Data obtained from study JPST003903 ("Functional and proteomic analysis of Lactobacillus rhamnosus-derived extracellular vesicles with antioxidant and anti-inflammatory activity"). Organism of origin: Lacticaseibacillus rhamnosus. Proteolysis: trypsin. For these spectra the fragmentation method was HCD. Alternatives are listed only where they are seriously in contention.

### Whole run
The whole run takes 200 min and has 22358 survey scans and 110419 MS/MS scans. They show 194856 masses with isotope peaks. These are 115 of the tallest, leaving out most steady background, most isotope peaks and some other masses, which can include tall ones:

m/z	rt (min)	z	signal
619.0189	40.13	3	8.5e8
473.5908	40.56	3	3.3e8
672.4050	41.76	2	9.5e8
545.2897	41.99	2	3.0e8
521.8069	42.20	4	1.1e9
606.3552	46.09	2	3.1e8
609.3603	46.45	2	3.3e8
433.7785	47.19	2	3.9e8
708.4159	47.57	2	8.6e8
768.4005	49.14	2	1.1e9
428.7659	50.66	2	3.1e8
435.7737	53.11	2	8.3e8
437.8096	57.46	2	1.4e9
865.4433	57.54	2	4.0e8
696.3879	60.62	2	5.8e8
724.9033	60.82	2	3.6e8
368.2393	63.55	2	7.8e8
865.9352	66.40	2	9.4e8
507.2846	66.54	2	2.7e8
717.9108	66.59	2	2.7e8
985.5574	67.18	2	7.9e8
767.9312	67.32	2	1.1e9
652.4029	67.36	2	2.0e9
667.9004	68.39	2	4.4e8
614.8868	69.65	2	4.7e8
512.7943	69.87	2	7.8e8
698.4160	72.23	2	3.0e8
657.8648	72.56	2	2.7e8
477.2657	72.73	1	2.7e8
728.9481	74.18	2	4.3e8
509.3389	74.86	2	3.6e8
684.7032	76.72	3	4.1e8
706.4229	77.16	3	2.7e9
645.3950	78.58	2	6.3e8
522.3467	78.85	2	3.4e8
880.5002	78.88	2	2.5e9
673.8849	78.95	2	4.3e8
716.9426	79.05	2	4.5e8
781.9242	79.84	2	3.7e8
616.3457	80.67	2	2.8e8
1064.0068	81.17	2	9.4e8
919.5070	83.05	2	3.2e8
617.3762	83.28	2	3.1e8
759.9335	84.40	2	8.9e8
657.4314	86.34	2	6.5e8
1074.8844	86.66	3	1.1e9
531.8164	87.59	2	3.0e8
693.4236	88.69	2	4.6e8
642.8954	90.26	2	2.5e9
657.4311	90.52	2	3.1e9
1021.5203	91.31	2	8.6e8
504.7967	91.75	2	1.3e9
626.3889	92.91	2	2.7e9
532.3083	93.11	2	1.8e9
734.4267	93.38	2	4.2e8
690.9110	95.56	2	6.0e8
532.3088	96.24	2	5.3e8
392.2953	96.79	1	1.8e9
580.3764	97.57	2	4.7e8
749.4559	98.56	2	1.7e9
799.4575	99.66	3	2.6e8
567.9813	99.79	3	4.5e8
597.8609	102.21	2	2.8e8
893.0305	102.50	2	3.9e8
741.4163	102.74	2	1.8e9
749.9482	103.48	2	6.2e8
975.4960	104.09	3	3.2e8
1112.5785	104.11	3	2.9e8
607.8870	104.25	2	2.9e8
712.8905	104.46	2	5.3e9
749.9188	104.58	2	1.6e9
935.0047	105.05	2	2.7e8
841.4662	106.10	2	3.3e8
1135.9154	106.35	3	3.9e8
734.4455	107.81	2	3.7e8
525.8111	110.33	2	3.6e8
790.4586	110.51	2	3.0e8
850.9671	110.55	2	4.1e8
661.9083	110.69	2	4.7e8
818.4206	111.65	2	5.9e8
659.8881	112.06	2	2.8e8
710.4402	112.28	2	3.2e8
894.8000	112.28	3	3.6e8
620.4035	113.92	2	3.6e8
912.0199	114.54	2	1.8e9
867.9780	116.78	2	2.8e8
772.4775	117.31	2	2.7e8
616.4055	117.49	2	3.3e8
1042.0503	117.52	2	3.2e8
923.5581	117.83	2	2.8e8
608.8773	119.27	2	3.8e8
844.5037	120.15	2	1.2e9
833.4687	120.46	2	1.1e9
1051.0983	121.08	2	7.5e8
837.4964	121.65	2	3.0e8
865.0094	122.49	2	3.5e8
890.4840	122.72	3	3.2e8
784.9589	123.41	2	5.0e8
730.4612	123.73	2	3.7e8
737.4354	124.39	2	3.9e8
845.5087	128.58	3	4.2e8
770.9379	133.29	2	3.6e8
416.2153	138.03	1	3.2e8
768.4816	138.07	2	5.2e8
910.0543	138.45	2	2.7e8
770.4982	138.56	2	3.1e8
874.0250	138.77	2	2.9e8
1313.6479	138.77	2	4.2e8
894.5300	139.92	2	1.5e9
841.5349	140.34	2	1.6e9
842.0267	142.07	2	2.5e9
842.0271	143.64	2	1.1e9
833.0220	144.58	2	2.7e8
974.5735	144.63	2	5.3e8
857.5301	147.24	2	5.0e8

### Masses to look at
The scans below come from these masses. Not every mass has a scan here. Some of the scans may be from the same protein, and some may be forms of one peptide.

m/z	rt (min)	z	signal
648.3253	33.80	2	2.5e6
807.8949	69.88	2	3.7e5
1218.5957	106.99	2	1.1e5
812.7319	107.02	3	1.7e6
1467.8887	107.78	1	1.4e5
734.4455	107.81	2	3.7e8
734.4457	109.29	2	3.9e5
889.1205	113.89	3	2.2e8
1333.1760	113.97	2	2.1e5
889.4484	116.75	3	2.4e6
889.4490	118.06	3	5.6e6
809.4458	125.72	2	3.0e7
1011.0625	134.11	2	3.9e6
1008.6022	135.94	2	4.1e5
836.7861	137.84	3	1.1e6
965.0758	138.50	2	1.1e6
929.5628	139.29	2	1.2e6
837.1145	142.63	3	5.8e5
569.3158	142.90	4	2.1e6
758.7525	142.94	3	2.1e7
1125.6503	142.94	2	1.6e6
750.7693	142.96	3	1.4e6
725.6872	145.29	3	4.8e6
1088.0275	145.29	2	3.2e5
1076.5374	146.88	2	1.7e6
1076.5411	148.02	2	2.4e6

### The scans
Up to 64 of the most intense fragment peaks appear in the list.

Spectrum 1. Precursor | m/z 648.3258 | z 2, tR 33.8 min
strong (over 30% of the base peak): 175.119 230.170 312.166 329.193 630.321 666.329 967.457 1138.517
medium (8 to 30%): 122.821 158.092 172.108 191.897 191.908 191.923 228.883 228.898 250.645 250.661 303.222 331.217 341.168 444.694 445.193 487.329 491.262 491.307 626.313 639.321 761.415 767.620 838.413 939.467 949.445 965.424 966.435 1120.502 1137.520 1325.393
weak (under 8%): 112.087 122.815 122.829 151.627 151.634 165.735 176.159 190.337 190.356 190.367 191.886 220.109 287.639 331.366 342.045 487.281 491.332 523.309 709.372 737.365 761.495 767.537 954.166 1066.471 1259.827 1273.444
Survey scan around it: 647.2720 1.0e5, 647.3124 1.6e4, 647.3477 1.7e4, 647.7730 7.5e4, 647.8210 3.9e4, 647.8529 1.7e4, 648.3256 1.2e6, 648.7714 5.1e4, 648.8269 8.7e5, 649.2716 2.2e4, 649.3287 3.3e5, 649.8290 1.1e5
Peptide candidates:
#1 [TMT6plex]-TGYDATEPGR (99%)
Source protein: Tagatose 1,6-diphosphate aldolase (lacD, A0A0E3CNA6)
Ion assignments: 112.087 [R-NH3 immonium], 158.092 [y1-NH3], 175.119 [y1], 230.170 [cleaved tag], 303.222 [a1], 312.166 [y3-NH3], 329.193 [y3], 331.217 [b1], 523.309 [a3], 630.321 [y6], 639.321 [prec-H2O(2+)], 666.329 [b4], 709.372 [a5], 737.365 [b5], 838.413 [b6], 939.467 [a7], 949.445 [b7-H2O], 965.424 [y9], 966.435 [y9 iso1], 967.457 [b7]

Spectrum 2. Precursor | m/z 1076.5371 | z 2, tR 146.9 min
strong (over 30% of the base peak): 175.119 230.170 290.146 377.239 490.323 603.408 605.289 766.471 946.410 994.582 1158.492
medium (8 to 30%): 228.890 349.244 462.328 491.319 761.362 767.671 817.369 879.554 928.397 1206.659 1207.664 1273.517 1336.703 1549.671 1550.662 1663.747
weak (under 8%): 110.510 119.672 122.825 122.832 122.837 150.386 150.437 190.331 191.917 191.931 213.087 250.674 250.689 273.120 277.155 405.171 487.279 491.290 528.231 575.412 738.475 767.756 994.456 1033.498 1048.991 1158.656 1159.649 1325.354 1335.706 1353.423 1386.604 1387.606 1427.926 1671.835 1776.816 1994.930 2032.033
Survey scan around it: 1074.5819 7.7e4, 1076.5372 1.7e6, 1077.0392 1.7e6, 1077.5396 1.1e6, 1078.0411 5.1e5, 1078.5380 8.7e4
Peptide candidates:
#1 [TMT6plex]-FLLYIDPDEPDSIN[Deamidated]DR (99%)
Source protein: Tagatose 1,6-diphosphate aldolase (lacD, A0A0E3CNA6)
Ion assignments: 175.119 [y1], 213.087 [DP internal], 230.170 [cleaved tag], 273.120 [y2-NH3], 277.155 [LY internal], 290.146 [y2], 349.244 [a1], 377.239 [b1], 405.171 [y3], 462.328 [a2], 490.323 [b2], 528.231 [PDSIN[Deamidated] internal], 575.412 [a3], 603.408 [b3], 605.289 [y5], 738.475 [a4], 766.471 [b4], 817.369 [y7], 879.554 [b5], 928.397 [y8-H2O], 946.410 [y8], 994.582 [b6], 1158.492 [y10], 1206.659 [b8], 1207.664 [b8 iso1], 1273.517 [y11], 1335.706 [b9], 1336.703 [b9 iso1], 1386.604 [y12], 1387.606 [y12 iso1], 1549.671 [y13], 1550.662 [y13 iso1]

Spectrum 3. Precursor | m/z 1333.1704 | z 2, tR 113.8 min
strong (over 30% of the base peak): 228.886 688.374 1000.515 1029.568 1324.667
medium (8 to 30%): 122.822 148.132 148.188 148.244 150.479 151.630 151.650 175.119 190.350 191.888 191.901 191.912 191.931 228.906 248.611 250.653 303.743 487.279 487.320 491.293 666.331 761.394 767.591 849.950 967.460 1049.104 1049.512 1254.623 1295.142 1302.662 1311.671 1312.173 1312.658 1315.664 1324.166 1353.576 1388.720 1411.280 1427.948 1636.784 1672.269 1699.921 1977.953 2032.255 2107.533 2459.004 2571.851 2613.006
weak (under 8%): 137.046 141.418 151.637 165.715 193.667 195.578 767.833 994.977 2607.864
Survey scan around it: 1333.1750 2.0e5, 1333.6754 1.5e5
Compared with scan 1, the neutral mass is about 1369.69 Da heavier. Shared peaks include scan 1's b4, b7 and y1.
Peptide candidates:
#1 [TMT6plex]-TGYDATEPGRFPDLIDNQSALR (90%)
Source protein: Tagatose 1,6-diphosphate aldolase (lacD, A0A0E3CNA6)
Ion assignments: 175.119 [y1], 666.331 [b4], 688.374 [y6], 849.950 [y15(2+)], 967.460 [b7], 1000.515 [y18(2+)], 1029.568 [y9], 1049.512 [y19-NH3(2+)], 1324.166 [prec-H2O(2+)], 1324.667 [prec-NH3(2+)], 1388.720 [y12], 1636.784 [b13]

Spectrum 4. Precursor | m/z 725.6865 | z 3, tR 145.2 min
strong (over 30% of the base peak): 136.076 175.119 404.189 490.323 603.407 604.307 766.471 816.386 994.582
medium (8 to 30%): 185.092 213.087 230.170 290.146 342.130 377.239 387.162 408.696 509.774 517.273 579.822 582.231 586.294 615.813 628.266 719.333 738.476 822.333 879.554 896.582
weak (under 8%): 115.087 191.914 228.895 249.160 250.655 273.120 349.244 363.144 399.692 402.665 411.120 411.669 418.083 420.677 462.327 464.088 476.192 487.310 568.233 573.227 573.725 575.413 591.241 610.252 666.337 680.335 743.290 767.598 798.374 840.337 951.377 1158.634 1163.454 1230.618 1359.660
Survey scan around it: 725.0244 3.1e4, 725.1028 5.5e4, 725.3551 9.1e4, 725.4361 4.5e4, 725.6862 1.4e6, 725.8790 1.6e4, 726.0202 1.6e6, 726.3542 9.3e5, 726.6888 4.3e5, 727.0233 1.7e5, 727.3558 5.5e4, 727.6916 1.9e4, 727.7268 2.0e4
Against scan 2, the neutral mass is about 22.98 Da heavier. Recurring here: scan 2's b1, b2, b3, b4, b5, b6, y1 and y2.
Peptide candidates:
#1 [TMT6plex]-FLLYIDPDEPDSINDR + an aluminium ion in place of three protons (+23.958 Da) (site open) (90%)
Source protein: Tagatose 1,6-diphosphate aldolase (lacD, A0A0E3CNA6)
Ion assignments: 136.076 [Y immonium], 175.119 [y1], 185.092 [DP-CO internal], 213.087 [DP internal], 230.170 [cleaved tag], 273.120 [y2-NH3], 290.146 [y2], 342.130 [EPD internal], 349.244 [a1], 377.239 [b1], 387.162 [y3-NH3], 399.692 [y7-H2O(2+)], 404.189 [y3], 408.696 [y7(2+)], 462.327 [a2], 490.323 [b2], 517.273 [y4], 575.413 [a3], 582.231 [y10-H2O(2+)], 586.294 [y5-H2O], 591.241 [y10(2+)], 603.407 [b3], 604.307 [y5], 719.333 [y6], 738.476 [a4], 766.471 [b4], 798.374 [y7-H2O], 816.386 [y7], 879.554 [b5], 994.582 [b6], 1163.454 [y10-H2O], 1230.618 [b8], 1359.660 [b9]

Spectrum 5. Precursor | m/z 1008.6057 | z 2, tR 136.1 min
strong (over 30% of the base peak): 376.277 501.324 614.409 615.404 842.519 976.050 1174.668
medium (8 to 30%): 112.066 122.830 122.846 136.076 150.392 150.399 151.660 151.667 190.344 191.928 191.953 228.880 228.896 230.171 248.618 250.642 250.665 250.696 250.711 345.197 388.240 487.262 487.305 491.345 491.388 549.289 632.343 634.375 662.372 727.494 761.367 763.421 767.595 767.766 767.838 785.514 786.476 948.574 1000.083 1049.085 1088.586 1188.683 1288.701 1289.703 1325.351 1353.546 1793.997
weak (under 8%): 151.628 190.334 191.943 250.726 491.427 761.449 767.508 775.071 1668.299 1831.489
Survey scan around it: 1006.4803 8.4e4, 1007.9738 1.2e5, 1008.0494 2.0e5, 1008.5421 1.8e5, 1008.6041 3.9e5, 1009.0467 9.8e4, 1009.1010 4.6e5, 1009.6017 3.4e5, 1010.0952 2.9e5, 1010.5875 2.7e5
Peptide candidates:
#1 [TMT6plex]-SAILLDPEYGLPAAK[TMT6plex] (90%)
Source protein: Tagatose 1,6-diphosphate aldolase (lacD, A0A0E3CNA6)
Ion assignments: 136.076 [Y immonium], 230.171 [cleaved tag], 376.277 [y1], 388.240 [b2], 501.324 [b3], 614.409 [b4], 615.404 [y4], 727.494 [b5], 785.514 [y6], 842.519 [b6], 948.574 [y7], 1000.083 [prec-NH3(2+)], 1174.668 [y9], 1288.701 [b10], 1289.703 [y10]

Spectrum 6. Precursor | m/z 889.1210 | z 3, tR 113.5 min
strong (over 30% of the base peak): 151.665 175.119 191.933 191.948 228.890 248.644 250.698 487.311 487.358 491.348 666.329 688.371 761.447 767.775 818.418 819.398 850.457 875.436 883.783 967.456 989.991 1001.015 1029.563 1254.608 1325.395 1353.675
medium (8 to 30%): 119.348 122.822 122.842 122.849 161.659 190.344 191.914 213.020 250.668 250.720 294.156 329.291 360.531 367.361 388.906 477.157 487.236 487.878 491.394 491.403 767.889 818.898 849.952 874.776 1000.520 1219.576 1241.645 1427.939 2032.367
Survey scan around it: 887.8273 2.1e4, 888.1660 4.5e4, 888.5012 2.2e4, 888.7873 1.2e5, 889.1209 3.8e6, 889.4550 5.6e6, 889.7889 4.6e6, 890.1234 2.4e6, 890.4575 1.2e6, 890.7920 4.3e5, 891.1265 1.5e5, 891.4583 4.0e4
Same neutral mass as scan 3, at another charge and at about the same time. Recurring here: that scan's b4, b7, y1, y6, y9, y15(2+) and y18(2+).
Peptide candidates:
#1 [TMT6plex]-TGYDATEPGRFPDLIDNQSALR (90%)
Source protein: Tagatose 1,6-diphosphate aldolase (lacD, A0A0E3CNA6)
Ion assignments: 175.119 [y1], 666.329 [b4], 688.371 [y6], 818.898 [b13(2+)], 849.952 [y15(2+)], 875.436 [b14(2+)], 967.456 [b7], 1000.520 [y18(2+)], 1029.563 [y9], 1241.645 [y11]

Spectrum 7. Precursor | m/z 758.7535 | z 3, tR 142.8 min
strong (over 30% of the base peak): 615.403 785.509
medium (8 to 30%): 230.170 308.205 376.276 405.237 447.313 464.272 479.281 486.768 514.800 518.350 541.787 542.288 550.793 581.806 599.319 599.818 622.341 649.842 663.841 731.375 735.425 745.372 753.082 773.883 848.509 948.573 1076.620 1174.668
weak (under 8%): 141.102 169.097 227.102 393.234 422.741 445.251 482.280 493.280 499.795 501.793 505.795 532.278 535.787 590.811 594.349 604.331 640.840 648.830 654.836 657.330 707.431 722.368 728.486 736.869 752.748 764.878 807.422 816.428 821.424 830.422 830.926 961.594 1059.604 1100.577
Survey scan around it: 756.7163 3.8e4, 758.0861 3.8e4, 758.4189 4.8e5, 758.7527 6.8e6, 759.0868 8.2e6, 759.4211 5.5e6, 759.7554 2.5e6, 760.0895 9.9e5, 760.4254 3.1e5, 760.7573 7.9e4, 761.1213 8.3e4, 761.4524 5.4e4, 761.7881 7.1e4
Compared with scan 5, the neutral mass is about 258.04 Da heavier. The peaks in common include that scan's y1, y4, y6, y7 and y9. Shifted by that mass: scan 5's b6 to 1100.577 (b8 here).
Peptide candidates:
#1 [TMT6plex]-YASAILLDPEYGLPAAK[TMT6plex] with an aluminium ion in place of three protons (+23.958 Da) (unlocalised) (90%)
Source protein: Tagatose 1,6-diphosphate aldolase (lacD, A0A0E3CNA6)
Ion assignments: 141.102 [PA-CO internal], 169.097 [PA internal], 227.102 [PE internal], 230.170 [cleaved tag], 308.205 [y4(2+)], 376.276 [y1], 393.234 [b1], 447.313 [y2], 464.272 [b2], 518.350 [y3], 594.349 [a4], 604.331 [b4-H2O], 615.403 [y4], 622.341 [b4], 657.330 [y10(2+)], 707.431 [a5], 728.486 [y5], 735.425 [b5], 752.748 [prec-H2O(3+)], 753.082 [prec-NH3(3+)], 785.509 [y6], 848.509 [b6], 948.573 [y7], 961.594 [b7], 1059.604 [y8-H2O], 1100.577 [b8], 1174.668 [y9]

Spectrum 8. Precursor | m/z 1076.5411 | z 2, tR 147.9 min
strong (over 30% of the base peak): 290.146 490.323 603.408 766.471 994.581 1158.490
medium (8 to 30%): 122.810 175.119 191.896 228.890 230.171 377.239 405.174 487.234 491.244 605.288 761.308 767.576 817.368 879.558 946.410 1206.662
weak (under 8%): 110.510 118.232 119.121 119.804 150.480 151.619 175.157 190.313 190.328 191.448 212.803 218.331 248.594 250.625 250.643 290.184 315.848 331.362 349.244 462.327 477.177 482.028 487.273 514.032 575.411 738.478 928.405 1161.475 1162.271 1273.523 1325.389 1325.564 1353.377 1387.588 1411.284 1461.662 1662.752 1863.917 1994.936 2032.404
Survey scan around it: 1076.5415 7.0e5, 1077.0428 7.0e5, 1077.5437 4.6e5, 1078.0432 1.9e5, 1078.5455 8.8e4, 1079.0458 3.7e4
Same precursor as scan 2. Recurring here: that scan's y1, y2, y3, y5, y7, y8, y10 and y11.
Peptide candidates:
#1 [TMT6plex]-FLLYIDPDEPDSIN[Deamidated]DR (99%)
Source protein: Tagatose 1,6-diphosphate aldolase (lacD, A0A0E3CNA6)
Ion assignments: 175.119 [y1], 230.171 [cleaved tag], 290.146 [y2], 349.244 [a1], 377.239 [b1], 405.174 [y3], 462.327 [a2], 490.323 [b2], 575.411 [a3], 603.408 [b3], 605.288 [y5], 738.478 [a4], 766.471 [b4], 817.368 [y7], 879.558 [b5], 928.405 [y8-H2O], 946.410 [y8], 994.581 [b6], 1158.490 [y10], 1206.662 [b8], 1273.523 [y11], 1662.752 [y14]

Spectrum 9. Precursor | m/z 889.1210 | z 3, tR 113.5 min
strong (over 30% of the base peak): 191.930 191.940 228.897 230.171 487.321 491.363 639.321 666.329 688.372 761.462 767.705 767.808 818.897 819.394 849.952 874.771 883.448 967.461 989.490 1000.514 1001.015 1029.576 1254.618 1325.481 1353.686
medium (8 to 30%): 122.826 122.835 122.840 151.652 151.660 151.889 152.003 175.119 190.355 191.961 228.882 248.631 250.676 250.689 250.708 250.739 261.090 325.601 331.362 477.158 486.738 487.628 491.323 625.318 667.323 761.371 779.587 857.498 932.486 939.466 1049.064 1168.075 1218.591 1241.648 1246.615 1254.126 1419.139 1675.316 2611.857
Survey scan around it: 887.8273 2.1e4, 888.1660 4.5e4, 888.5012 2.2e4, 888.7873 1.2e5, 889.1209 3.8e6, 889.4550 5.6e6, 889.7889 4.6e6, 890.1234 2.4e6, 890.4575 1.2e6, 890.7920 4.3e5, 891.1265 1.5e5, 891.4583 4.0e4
The same precursor as scan 6 and at about the same time. Recurring here: scan 6's b7, b13(2+), y1, y6, y9, y11, y15(2+) and y18(2+).
Peptide candidates:
#1 [TMT6plex]-TGYDATEPGRFPDLIDNQSALR (90%)
Source protein: Tagatose 1,6-diphosphate aldolase (lacD, A0A0E3CNA6)
Ion assignments: 175.119 [y1], 230.171 [cleaved tag], 639.321 [b10(2+)], 666.329 [b4], 688.372 [y6], 761.371 [b12(2+)], 818.897 [b13(2+)], 819.394 [b13(2+) iso1], 849.952 [y15(2+)], 883.448 [prec-NH3(3+)], 939.466 [a7], 967.461 [b7], 989.490 [b16(2+)], 1000.514 [y18(2+)], 1001.015 [y18(2+) iso1], 1029.576 [y9], 1168.075 [y21(2+)], 1241.648 [y11]

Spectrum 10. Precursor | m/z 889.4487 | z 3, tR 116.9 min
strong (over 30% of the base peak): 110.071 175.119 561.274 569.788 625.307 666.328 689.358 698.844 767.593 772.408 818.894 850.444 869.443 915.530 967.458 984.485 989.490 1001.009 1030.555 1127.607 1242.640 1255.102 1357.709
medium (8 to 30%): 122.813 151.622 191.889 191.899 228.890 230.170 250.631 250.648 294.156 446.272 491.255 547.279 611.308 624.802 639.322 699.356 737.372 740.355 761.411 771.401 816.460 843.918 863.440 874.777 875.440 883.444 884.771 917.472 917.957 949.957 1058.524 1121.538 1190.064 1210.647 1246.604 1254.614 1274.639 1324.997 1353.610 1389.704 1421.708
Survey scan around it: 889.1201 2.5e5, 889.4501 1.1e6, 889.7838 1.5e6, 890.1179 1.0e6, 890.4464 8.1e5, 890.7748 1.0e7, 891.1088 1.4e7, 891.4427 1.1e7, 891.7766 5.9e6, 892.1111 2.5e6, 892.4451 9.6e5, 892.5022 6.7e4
Relative to scan 6, the neutral mass is about 0.98 Da heavier. Shared peaks include that scan's b4, b7, b13(2+), b14(2+) and y1. Shifted by that mass, divided by the ion's charge: that scan's y6 to 689.358, y9 to 1030.555, y11 to 1242.640, y15(2+) to 850.444, y18(2+) to 1001.009.
Peptide candidates:
#1 [TMT6plex]-TGYDATEPGRFPDLIDNQ[Deamidated]SALR (55%)
#2 [TMT6plex]-TGYDATEPGRFPDLIDN[Deamidated]QSALR (45%)
Too few site-determining ions to place the modification firmly.
Source protein: Tagatose 1,6-diphosphate aldolase (lacD, A0A0E3CNA6)
Ion assignments (top candidate): 175.119 [y1], 230.170 [cleaved tag], 446.272 [y4], 639.322 [b10(2+)], 666.328 [b4], 689.358 [y6], 737.372 [b5], 818.894 [b13(2+)], 850.444 [y15(2+)], 875.440 [b14(2+)], 883.444 [prec-H2O(3+)], 917.472 [y8], 967.458 [b7], 989.490 [b16(2+)], 1001.009 [y18(2+)], 1030.555 [y9], 1058.524 [y19(2+)], 1121.538 [b9], 1190.064 [b20(2+)], 1242.640 [y11], 1246.604 [b21(2+)], 1389.704 [y12]

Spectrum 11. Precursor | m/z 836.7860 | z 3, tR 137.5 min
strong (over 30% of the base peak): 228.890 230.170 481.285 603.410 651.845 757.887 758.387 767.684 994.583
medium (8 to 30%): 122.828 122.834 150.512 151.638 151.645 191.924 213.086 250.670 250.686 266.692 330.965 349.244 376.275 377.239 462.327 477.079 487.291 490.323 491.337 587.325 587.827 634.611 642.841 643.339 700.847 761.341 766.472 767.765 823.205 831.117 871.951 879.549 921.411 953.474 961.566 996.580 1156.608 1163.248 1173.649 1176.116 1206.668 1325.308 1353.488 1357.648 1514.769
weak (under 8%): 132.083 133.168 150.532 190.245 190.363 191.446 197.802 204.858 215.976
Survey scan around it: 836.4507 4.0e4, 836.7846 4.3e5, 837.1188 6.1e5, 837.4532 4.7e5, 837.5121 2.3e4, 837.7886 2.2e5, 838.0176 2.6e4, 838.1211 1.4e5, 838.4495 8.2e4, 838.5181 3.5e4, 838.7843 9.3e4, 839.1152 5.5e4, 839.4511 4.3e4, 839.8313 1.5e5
Relative to scan 4, the neutral mass is about 333.30 Da heavier. The peaks in common include scan 4's b1, b2, b3, b4, b5 and b6. Moved by the same mass, divided by the ion's charge: that scan's y10(2+) to 757.887 (y11(2+) here).
Peptide candidates:
#1 [TMT6plex]-FLLYIDPDEPDSINDRK[TMT6plex] (99%)
Source protein: Tagatose 1,6-diphosphate aldolase (lacD, A0A0E3CNA6)
Ion assignments: 213.086 [DP internal], 230.170 [cleaved tag], 266.692 [y2(2+)], 349.244 [a1], 376.275 [y1], 377.239 [b1], 462.327 [a2], 481.285 [y6(2+)], 490.323 [b2], 587.325 [y8(2+)], 587.827 [y8(2+) iso1], 603.410 [b3], 642.841 [y9-H2O(2+)], 643.339 [y9-NH3(2+)], 651.845 [y9(2+)], 700.847 [y10-NH3(2+)], 757.887 [y11(2+)], 758.387 [y11(2+) iso1], 766.472 [b4], 831.117 [prec-NH3(3+)], 871.951 [y13(2+)], 879.549 [b5], 953.474 [y14(2+)], 961.566 [y6], 994.583 [b6], 1156.608 [y8-NH3], 1173.649 [y8], 1206.668 [b8], 1514.769 [y11]

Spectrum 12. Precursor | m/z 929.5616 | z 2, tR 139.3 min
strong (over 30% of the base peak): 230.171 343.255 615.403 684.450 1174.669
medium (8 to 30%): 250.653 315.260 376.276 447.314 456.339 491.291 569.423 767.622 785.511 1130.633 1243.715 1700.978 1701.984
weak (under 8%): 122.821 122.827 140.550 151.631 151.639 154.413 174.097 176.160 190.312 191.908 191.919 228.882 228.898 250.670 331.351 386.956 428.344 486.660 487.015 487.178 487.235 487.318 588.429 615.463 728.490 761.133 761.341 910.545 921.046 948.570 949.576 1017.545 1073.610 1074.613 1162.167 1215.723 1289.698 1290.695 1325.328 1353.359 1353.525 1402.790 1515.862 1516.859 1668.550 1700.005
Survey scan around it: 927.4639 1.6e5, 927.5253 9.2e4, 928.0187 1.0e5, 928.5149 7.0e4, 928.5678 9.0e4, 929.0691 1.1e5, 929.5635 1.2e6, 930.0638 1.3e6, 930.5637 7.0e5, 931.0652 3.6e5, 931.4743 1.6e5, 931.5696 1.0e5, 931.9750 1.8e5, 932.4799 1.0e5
Relative to scan 5, this peptide measures about 158.09 Da lighter. Recurring here: scan 5's y1, y4, y6, y7, y9 and y10. Shifted by that mass: scan 5's b10 to 1130.633 (b8 here).
Peptide candidates:
#1 [TMT6plex]-ILLDPEYGLPAAK[TMT6plex] (99%)
Source protein: Tagatose 1,6-diphosphate aldolase (lacD, A0A0E3CNA6)
Ion assignments: 230.171 [cleaved tag], 315.260 [a1], 343.255 [b1], 376.276 [y1], 428.344 [a2], 447.314 [y2], 456.339 [b2], 569.423 [b3], 615.403 [y4], 684.450 [b4], 728.490 [y5], 785.511 [y6], 910.545 [b6], 921.046 [prec-NH3(2+)], 948.570 [y7], 949.576 [y7 iso1], 1073.610 [b7], 1074.613 [b7 iso1], 1130.633 [b8], 1174.669 [y9], 1215.723 [a9], 1243.715 [b9], 1289.698 [y10], 1290.695 [y10 iso1], 1402.790 [y11], 1515.862 [y12], 1516.859 [y12 iso1]

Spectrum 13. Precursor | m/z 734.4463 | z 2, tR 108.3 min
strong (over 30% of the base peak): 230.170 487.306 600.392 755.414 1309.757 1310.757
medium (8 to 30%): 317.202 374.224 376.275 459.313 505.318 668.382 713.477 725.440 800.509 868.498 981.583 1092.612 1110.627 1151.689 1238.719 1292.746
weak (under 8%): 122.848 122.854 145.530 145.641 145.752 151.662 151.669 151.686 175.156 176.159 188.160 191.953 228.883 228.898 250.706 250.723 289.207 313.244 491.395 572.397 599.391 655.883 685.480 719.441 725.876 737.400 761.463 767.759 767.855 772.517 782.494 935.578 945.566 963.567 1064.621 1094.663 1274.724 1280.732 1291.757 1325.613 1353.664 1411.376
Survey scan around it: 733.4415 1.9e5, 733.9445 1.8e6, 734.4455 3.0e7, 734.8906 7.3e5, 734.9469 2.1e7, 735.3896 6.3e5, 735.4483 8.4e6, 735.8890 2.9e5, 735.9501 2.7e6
Peptide candidates:
#1 [TMT6plex]-SGLLLSYEK[TMT6plex] (99%)
Source protein: Tagatose 1,6-diphosphate aldolase (lacD, A0A0E3CNA6)
Ion assignments: 230.170 [cleaved tag], 289.207 [a1], 317.202 [b1], 374.224 [b2], 376.275 [y1], 459.313 [a3], 487.306 [b3], 505.318 [y2], 572.397 [a4], 600.392 [b4], 668.382 [y3], 685.480 [a5], 713.477 [b5], 725.440 [prec-H2O(2+)], 737.400 [y4-H2O], 755.414 [y4], 772.517 [a6], 782.494 [b6-H2O], 800.509 [b6], 868.498 [y5], 935.578 [a7], 945.566 [b7-H2O], 963.567 [b7], 981.583 [y6], 1064.621 [a8], 1092.612 [b8], 1094.663 [y7], 1151.689 [y8]

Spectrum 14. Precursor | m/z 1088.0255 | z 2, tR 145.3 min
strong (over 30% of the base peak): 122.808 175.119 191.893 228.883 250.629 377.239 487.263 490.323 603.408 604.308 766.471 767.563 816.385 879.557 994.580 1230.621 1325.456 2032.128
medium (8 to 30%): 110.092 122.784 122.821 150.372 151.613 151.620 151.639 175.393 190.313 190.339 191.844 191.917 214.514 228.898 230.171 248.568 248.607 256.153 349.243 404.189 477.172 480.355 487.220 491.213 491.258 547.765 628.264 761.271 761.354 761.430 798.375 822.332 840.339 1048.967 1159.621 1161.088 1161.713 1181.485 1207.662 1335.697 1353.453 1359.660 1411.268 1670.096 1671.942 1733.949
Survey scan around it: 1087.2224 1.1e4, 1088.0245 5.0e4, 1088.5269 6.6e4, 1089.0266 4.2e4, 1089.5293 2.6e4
Same neutral mass as scan 4, in a different charge state and at about the same time. Shared peaks include scan 4's b5, b6, b8, b9, y1, y3, y5 and y7.
Peptide candidates:
#1 [TMT6plex]-FLLYIDPDEPDSINDR with an aluminium ion in place of three protons (+23.958 Da); the site is not settled (90%)
Source protein: Tagatose 1,6-diphosphate aldolase (lacD, A0A0E3CNA6)
Ion assignments: 175.119 [y1], 230.171 [cleaved tag], 349.243 [a1], 377.239 [b1], 404.189 [y3], 490.323 [b2], 603.408 [b3], 604.308 [y5], 766.471 [b4], 798.375 [y7-H2O], 816.385 [y7], 879.557 [b5], 994.580 [b6], 1230.621 [b8], 1359.660 [b9]

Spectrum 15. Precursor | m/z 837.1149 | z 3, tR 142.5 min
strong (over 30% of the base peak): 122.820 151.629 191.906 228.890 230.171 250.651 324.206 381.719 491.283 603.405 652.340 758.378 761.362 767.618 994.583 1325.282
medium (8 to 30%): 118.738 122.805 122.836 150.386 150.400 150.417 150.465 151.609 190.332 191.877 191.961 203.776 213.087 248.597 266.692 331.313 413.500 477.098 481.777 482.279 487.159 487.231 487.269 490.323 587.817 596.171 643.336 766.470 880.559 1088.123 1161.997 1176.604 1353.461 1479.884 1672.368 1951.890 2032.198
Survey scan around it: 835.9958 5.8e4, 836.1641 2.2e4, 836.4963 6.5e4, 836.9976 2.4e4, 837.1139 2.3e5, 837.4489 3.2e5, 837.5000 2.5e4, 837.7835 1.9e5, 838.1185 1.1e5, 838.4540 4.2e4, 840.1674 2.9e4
Against scan 11, this peptide measures about 0.99 Da heavier. Shared peaks include scan 11's b2, b3, b4, b6 and y2(2+). Moved by the same mass, divided by the ion's charge: scan 11's y6(2+) to 481.777, y8(2+) to 587.817, y9(2+) to 652.340, y11(2+) to 758.378.
Peptide candidates:
#1 [TMT6plex]-FLLYIDPDEPDSIN[Deamidated]DRK[TMT6plex] (95%)
Source protein: Tagatose 1,6-diphosphate aldolase (lacD, A0A0E3CNA6)
Ion assignments: 230.171 [cleaved tag], 266.692 [y2(2+)], 324.206 [y3(2+)], 381.719 [y4(2+)], 481.777 [y6(2+)], 482.279 [y6(2+) iso1], 490.323 [b2], 587.817 [y8(2+)], 603.405 [b3], 643.336 [y9-H2O(2+)], 652.340 [y9(2+)], 758.378 [y11(2+)], 766.470 [b4], 994.583 [b6]

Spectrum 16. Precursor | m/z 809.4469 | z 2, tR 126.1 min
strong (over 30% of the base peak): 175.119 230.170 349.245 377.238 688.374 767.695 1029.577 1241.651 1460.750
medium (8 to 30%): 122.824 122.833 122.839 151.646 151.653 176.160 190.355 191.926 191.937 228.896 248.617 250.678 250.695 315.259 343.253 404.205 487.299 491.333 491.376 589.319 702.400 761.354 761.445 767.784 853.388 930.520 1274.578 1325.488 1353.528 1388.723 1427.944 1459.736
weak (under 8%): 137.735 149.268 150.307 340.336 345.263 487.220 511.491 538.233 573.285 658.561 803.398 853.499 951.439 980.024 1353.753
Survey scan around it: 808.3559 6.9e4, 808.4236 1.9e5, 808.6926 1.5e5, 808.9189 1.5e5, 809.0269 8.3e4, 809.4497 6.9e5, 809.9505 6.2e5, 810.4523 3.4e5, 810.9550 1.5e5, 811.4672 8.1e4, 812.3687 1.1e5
Compared with scan 3, the neutral mass is about 1047.45 Da lighter. The peaks in common include that scan's y1, y6 and y9.
Peptide candidates:
#1 [TMT6plex]-FPDLIDNQSALR (85%)
Source protein: Tagatose 1,6-diphosphate aldolase (lacD, A0A0E3CNA6)
Ion assignments: 175.119 [y1], 230.170 [cleaved tag], 349.245 [a1], 377.238 [b1], 589.319 [b3], 688.374 [y6], 702.400 [b4], 803.398 [y7], 930.520 [b6], 1029.577 [y9], 1241.651 [y11]

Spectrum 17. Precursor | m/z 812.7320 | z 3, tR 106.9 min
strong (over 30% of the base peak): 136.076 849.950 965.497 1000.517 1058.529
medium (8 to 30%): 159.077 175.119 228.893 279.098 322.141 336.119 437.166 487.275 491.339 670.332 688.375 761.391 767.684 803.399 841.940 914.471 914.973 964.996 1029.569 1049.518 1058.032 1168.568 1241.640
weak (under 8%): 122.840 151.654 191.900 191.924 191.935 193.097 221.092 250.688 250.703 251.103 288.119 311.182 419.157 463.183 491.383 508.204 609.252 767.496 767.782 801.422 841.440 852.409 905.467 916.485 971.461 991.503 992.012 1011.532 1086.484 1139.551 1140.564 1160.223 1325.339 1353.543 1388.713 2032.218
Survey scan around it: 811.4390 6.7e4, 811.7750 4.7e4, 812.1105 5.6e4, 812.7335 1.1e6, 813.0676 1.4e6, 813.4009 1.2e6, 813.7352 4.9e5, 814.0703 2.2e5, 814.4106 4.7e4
Relative to scan 3, the neutral mass is about 229.15 Da lighter. Shared peaks include scan 3's y1, y6, y9, y12, y15(2+) and y18(2+).
Peptide candidates:
#1 TGYDATEPGRFPDLIDNQSALR (99%)
Source protein: Tagatose 1,6-diphosphate aldolase (lacD, A0A0E3CNA6)
Ion assignments: 136.076 [Y immonium], 159.077 [b2], 175.119 [y1], 193.097 [GY-CO internal], 221.092 [GY internal], 251.103 [YD-CO internal], 279.098 [YD internal], 288.119 [DAT internal], 311.182 [PGR internal], 322.141 [b3], 336.119 [GYD internal], 419.157 [b4-H2O], 437.166 [b4], 508.204 [b5], 609.252 [b6], 670.332 [PGRFPD internal], 688.375 [y6], 801.422 [y14(2+)], 803.399 [y7], 841.440 [y15-NH3(2+)], 841.940 [y15-NH3(2+) iso1], 849.950 [y15(2+)], 905.467 [y16-H2O(2+)], 914.471 [y16(2+)], 914.973 [y16(2+) iso1], 916.485 [y8], 964.996 [y17(2+)], 965.497 [y17(2+) iso1], 991.503 [y18-H2O(2+)], 992.012 [y18-NH3(2+)], 1000.517 [y18(2+)], 1029.569 [y9], 1049.518 [y19-NH3(2+)], 1058.032 [y19(2+)], 1058.529 [y19(2+) iso1], 1139.551 [y20(2+)], 1241.640 [y11], 1388.713 [y12]

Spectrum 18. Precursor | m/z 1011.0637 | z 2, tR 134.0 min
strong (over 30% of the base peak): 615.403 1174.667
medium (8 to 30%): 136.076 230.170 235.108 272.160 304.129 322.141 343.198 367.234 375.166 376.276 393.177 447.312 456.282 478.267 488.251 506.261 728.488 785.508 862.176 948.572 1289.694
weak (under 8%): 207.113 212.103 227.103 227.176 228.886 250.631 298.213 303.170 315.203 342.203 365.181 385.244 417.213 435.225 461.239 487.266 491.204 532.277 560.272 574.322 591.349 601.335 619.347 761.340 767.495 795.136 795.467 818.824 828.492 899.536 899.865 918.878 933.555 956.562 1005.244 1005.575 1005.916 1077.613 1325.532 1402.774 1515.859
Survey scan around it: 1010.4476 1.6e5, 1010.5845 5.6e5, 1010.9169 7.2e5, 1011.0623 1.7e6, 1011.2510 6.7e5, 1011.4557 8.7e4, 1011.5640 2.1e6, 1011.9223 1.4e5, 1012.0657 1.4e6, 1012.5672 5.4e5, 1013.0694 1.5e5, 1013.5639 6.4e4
Against scan 5, the neutral mass is about 4.92 Da heavier. The peaks in common include scan 5's y1, y4, y6, y7, y9 and y10.
Peptide candidates:
#1 YASAILLDPEYGLPAAK[TMT6plex] (99%)
Source protein: Tagatose 1,6-diphosphate aldolase (lacD, A0A0E3CNA6)
Ion assignments: 136.076 [Y immonium], 207.113 [a2], 227.103 [PE internal], 227.176 [IL internal], 230.170 [cleaved tag], 235.108 [b2], 272.160 [SAI internal], 298.213 [AIL internal], 304.129 [b3-H2O], 322.141 [b3], 342.203 [LLD internal], 343.198 [ASAI internal], 365.181 [a4], 375.166 [b4-H2O], 376.276 [y1], 385.244 [SAIL internal], 393.177 [b4], 447.312 [y2], 478.267 [a5], 488.251 [b5-H2O], 506.261 [b5], 560.272 [PEYGL internal], 591.349 [a6], 601.335 [b6-H2O], 615.403 [y4], 619.347 [b6], 728.488 [y5], 785.508 [y6], 948.572 [y7], 1077.613 [y8], 1174.667 [y9], 1289.694 [y10], 1402.774 [y11], 1515.859 [y12]

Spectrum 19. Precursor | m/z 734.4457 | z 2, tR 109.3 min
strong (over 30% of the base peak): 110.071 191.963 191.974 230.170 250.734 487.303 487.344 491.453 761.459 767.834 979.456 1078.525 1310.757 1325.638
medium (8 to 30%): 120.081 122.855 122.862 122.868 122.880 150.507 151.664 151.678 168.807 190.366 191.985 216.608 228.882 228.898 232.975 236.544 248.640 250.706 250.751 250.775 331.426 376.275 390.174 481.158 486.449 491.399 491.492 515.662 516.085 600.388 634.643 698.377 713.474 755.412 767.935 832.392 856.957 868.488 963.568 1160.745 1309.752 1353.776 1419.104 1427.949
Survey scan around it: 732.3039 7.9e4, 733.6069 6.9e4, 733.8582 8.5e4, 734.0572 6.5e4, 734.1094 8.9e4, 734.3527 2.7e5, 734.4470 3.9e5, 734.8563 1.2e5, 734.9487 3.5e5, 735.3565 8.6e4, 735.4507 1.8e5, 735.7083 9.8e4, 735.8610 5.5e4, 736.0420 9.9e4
Same precursor as scan 13. The peaks in common include that scan's b3, b4, b5, b7, y1, y4 and y5.
Peptide candidates:
#1 [TMT6plex]-SGLLLSYEK[TMT6plex] (90%)
Source protein: Tagatose 1,6-diphosphate aldolase (lacD, A0A0E3CNA6)
Ion assignments: 230.170 [cleaved tag], 376.275 [y1], 487.303 [b3], 600.388 [b4], 713.474 [b5], 755.412 [y4], 868.488 [y5], 963.568 [b7]

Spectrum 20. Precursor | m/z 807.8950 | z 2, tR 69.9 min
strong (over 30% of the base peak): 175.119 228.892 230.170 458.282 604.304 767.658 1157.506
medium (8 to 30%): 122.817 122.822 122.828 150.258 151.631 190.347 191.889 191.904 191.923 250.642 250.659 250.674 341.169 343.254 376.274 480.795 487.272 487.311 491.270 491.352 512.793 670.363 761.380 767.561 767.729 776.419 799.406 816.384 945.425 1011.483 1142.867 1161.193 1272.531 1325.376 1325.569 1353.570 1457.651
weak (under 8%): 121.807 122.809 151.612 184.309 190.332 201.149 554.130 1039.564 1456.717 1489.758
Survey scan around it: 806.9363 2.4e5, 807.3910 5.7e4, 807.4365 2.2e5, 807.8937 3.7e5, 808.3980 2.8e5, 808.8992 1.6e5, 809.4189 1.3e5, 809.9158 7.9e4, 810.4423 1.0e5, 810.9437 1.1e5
Against scan 14, the neutral mass is about 560.26 Da lighter. The peaks in common include that scan's y1, y5 and y7. Shifted by that mass: that scan's b8 to 670.363 (b4 here), b9 to 799.406 (b5 here).
Peptide candidates:
#1 [TMT6plex]-IDPDEPDSINDR (99%)
Source protein: Tagatose 1,6-diphosphate aldolase (lacD, A0A0E3CNA6)
Ion assignments: 175.119 [y1], 230.170 [cleaved tag], 343.254 [b1], 458.282 [b2], 604.304 [y5], 670.363 [b4], 799.406 [b5], 816.384 [y7], 945.425 [y8], 1011.483 [b7], 1157.506 [y10], 1272.531 [y11]

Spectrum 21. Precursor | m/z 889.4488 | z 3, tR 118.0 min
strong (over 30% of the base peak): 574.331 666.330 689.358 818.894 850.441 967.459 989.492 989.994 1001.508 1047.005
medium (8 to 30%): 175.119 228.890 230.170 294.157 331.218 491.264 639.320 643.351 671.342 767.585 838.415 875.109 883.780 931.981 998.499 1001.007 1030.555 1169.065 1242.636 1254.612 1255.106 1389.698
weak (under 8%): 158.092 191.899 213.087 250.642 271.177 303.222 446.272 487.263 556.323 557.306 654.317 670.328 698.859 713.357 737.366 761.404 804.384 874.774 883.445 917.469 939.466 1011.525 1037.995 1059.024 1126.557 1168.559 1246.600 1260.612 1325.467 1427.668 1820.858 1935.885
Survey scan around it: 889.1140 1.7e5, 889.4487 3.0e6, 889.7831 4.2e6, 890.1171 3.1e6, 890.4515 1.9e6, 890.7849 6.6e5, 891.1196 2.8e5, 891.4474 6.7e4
Relative to scan 6, this peptide measures about 0.98 Da heavier. Shared peaks include that scan's b4, b7, b13(2+) and y1. Moved by the same mass, divided by the ion's charge: that scan's y6 to 689.358, y9 to 1030.555, y11 to 1242.636, y15(2+) to 850.441, y18(2+) to 1001.007.
Peptide candidates:
#1 [TMT6plex]-TGYDATEPGRFPDLIDN[Deamidated]QSALR (99%)
Source protein: Tagatose 1,6-diphosphate aldolase (lacD, A0A0E3CNA6)
Ion assignments: 158.092 [y1-NH3], 175.119 [y1], 213.087 [PD internal], 230.170 [cleaved tag], 271.177 [y2-NH3], 303.222 [a1], 331.218 [b1], 446.272 [y4], 556.323 [y5-H2O], 557.306 [y5-NH3], 574.331 [y5], 639.320 [b10(2+)], 666.330 [b4], 670.328 [PGRFPD internal], 671.342 [y6-H2O], 689.358 [y6], 737.366 [b5], 804.384 [y7], 818.894 [b13(2+)], 838.415 [b6], 850.441 [y15(2+)], 883.445 [prec-H2O(3+)], 883.780 [prec-NH3(3+)], 917.469 [y8], 931.981 [b15(2+)], 939.466 [a7], 967.459 [b7], 989.492 [b16(2+)], 989.994 [b16(2+) iso1], 1001.007 [y18(2+)], 1001.508 [y18(2+) iso1], 1030.555 [y9], 1037.995 [b17-H2O(2+)], 1047.005 [b17(2+)], 1168.559 [y21(2+)], 1169.065 [y21(2+) iso1], 1242.636 [y11], 1246.600 [b21(2+)], 1260.612 [b10-NH3], 1389.698 [y12]

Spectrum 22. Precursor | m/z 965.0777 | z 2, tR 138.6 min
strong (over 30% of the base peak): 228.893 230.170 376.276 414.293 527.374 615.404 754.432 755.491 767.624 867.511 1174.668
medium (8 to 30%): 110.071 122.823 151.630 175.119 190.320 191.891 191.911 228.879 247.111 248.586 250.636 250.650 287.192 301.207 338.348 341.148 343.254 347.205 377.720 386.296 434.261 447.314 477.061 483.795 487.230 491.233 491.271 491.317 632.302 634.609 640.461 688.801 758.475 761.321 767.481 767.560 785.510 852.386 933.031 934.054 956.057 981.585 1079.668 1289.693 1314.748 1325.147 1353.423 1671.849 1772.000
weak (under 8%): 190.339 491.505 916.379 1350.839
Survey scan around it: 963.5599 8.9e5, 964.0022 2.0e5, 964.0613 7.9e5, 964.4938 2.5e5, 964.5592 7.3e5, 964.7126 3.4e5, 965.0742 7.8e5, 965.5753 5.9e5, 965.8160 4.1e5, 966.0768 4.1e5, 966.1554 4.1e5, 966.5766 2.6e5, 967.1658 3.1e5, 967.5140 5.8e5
Against scan 12, this peptide measures about 71.03 Da heavier. Shared peaks include that scan's y1, y2, y4, y6, y9 and y10. Moved by the same mass: that scan's b1 to 414.293 (b2 here), b2 to 527.374 (b3 here), b3 to 640.461 (b4 here), b4 to 755.491 (b5 here), b6 to 981.585 (b7 here).
Peptide candidates:
#1 [TMT6plex]-AILLDPEYGLPAAK[TMT6plex] (99%)
Source protein: Tagatose 1,6-diphosphate aldolase (lacD, A0A0E3CNA6)
Ion assignments: 230.170 [cleaved tag], 301.207 [b1], 376.276 [y1], 386.296 [a2], 414.293 [b2], 447.314 [y2], 527.374 [b3], 615.404 [y4], 640.461 [b4], 755.491 [b5], 785.510 [y6], 981.585 [b7], 1174.668 [y9], 1289.693 [y10], 1314.748 [b10]

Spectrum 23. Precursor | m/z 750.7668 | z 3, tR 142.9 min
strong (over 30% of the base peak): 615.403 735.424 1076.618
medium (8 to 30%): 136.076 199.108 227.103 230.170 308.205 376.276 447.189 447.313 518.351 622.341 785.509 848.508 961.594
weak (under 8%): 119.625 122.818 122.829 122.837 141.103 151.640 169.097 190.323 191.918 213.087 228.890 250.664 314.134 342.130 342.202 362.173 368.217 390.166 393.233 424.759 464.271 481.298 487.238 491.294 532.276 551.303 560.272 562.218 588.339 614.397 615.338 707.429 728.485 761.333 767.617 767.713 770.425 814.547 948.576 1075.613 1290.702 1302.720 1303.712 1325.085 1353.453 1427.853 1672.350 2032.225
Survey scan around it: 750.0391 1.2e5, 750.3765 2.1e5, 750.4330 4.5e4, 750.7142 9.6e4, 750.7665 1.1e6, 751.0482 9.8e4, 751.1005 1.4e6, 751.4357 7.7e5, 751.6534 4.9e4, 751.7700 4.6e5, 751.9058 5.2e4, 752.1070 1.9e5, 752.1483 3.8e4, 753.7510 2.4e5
Relative to scan 18, the neutral mass is about 229.17 Da heavier. Recurring here: scan 18's y1, y2, y4, y5, y6 and y7. Moved by the same mass: scan 18's b2 to 464.271, b3 to 551.303, b4 to 622.341, b5 to 735.424, b6 to 848.508.
Peptide candidates:
#1 [TMT6plex]-YASAILLDPEYGLPAAK[TMT6plex] (99%)
Source protein: Tagatose 1,6-diphosphate aldolase (lacD, A0A0E3CNA6)
Ion assignments: 136.076 [Y immonium], 141.103 [PA-CO internal], 169.097 [PA internal], 199.108 [PE-CO internal], 213.087 [DP internal], 227.103 [PE internal], 230.170 [cleaved tag], 308.205 [y4(2+)], 342.130 [DPE internal], 342.202 [LLD internal], 376.276 [y1], 390.166 [PEY internal], 393.233 [b1], 447.189 [PEYG internal], 447.313 [y2], 464.271 [b2], 518.351 [y3], 551.303 [b3], 560.272 [PEYGL internal], 615.403 [y4], 622.341 [b4], 707.429 [a5], 728.485 [y5], 735.424 [b5], 785.509 [y6], 848.508 [b6], 948.576 [y7], 961.594 [b7], 1076.618 [b8], 1302.720 [b10], 1303.712 [b10 iso1]

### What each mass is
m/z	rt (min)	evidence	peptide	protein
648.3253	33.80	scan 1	[TMT6plex]-TGYDATEPGR	lacD
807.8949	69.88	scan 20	[TMT6plex]-IDPDEPDSINDR	lacD
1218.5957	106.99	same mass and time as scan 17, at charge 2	TGYDATEPGRFPDLIDNQSALR	lacD
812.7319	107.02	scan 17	TGYDATEPGRFPDLIDNQSALR	lacD
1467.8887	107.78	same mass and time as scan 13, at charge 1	[TMT6plex]-SGLLLSYEK[TMT6plex]	lacD
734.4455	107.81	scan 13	[TMT6plex]-SGLLLSYEK[TMT6plex]	lacD
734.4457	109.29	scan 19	[TMT6plex]-SGLLLSYEK[TMT6plex]	lacD
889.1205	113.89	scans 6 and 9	[TMT6plex]-TGYDATEPGRFPDLIDNQSALR	lacD
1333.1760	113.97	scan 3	[TMT6plex]-TGYDATEPGRFPDLIDNQSALR	lacD
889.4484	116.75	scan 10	[TMT6plex]-TGYDATEPGRFPDLIDNQ[Deamidated]SALR (site uncertain)	lacD
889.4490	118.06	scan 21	[TMT6plex]-TGYDATEPGRFPDLIDN[Deamidated]QSALR	lacD
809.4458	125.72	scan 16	[TMT6plex]-FPDLIDNQSALR	lacD
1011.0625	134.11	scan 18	YASAILLDPEYGLPAAK[TMT6plex]	lacD
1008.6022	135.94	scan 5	[TMT6plex]-SAILLDPEYGLPAAK[TMT6plex]	lacD
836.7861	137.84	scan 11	[TMT6plex]-FLLYIDPDEPDSINDRK[TMT6plex]	lacD
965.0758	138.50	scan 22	[TMT6plex]-AILLDPEYGLPAAK[TMT6plex]	lacD
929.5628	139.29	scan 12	[TMT6plex]-ILLDPEYGLPAAK[TMT6plex]	lacD
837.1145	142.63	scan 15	[TMT6plex]-FLLYIDPDEPDSIN[Deamidated]DRK[TMT6plex]	lacD
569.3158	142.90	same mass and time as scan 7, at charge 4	[TMT6plex]-YASAILLDPEYGLPAAK[TMT6plex] + an aluminium ion in place of three protons (+23.958 Da) (site open)	lacD
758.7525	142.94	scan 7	[TMT6plex]-YASAILLDPEYGLPAAK[TMT6plex] plus an aluminium ion in place of three protons (+23.958 Da), site not determined	lacD
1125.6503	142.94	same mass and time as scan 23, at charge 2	[TMT6plex]-YASAILLDPEYGLPAAK[TMT6plex]	lacD
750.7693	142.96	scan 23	[TMT6plex]-YASAILLDPEYGLPAAK[TMT6plex]	lacD
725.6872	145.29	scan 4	[TMT6plex]-FLLYIDPDEPDSINDR plus an aluminium ion in place of three protons (+23.958 Da), site not determined	lacD
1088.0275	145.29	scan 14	[TMT6plex]-FLLYIDPDEPDSINDR plus an aluminium ion in place of three protons (+23.958 Da), site not determined	lacD
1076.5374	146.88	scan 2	[TMT6plex]-FLLYIDPDEPDSIN[Deamidated]DR	lacD
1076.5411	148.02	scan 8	[TMT6plex]-FLLYIDPDEPDSIN[Deamidated]DR	lacD

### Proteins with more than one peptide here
- Scans 1, 2, 3, 4, 5, 6, 7, 8, 9, 10, 11, 12, 13, 14, 15, 16, 17, 18, 19, 20, 21, 22 and 23: 11 peptides of Tagatose 1,6-diphosphate aldolase (lacD, A0A0E3CNA6). These scans cover residues 65-81, 87-117 and 128-144 of its 332 residues.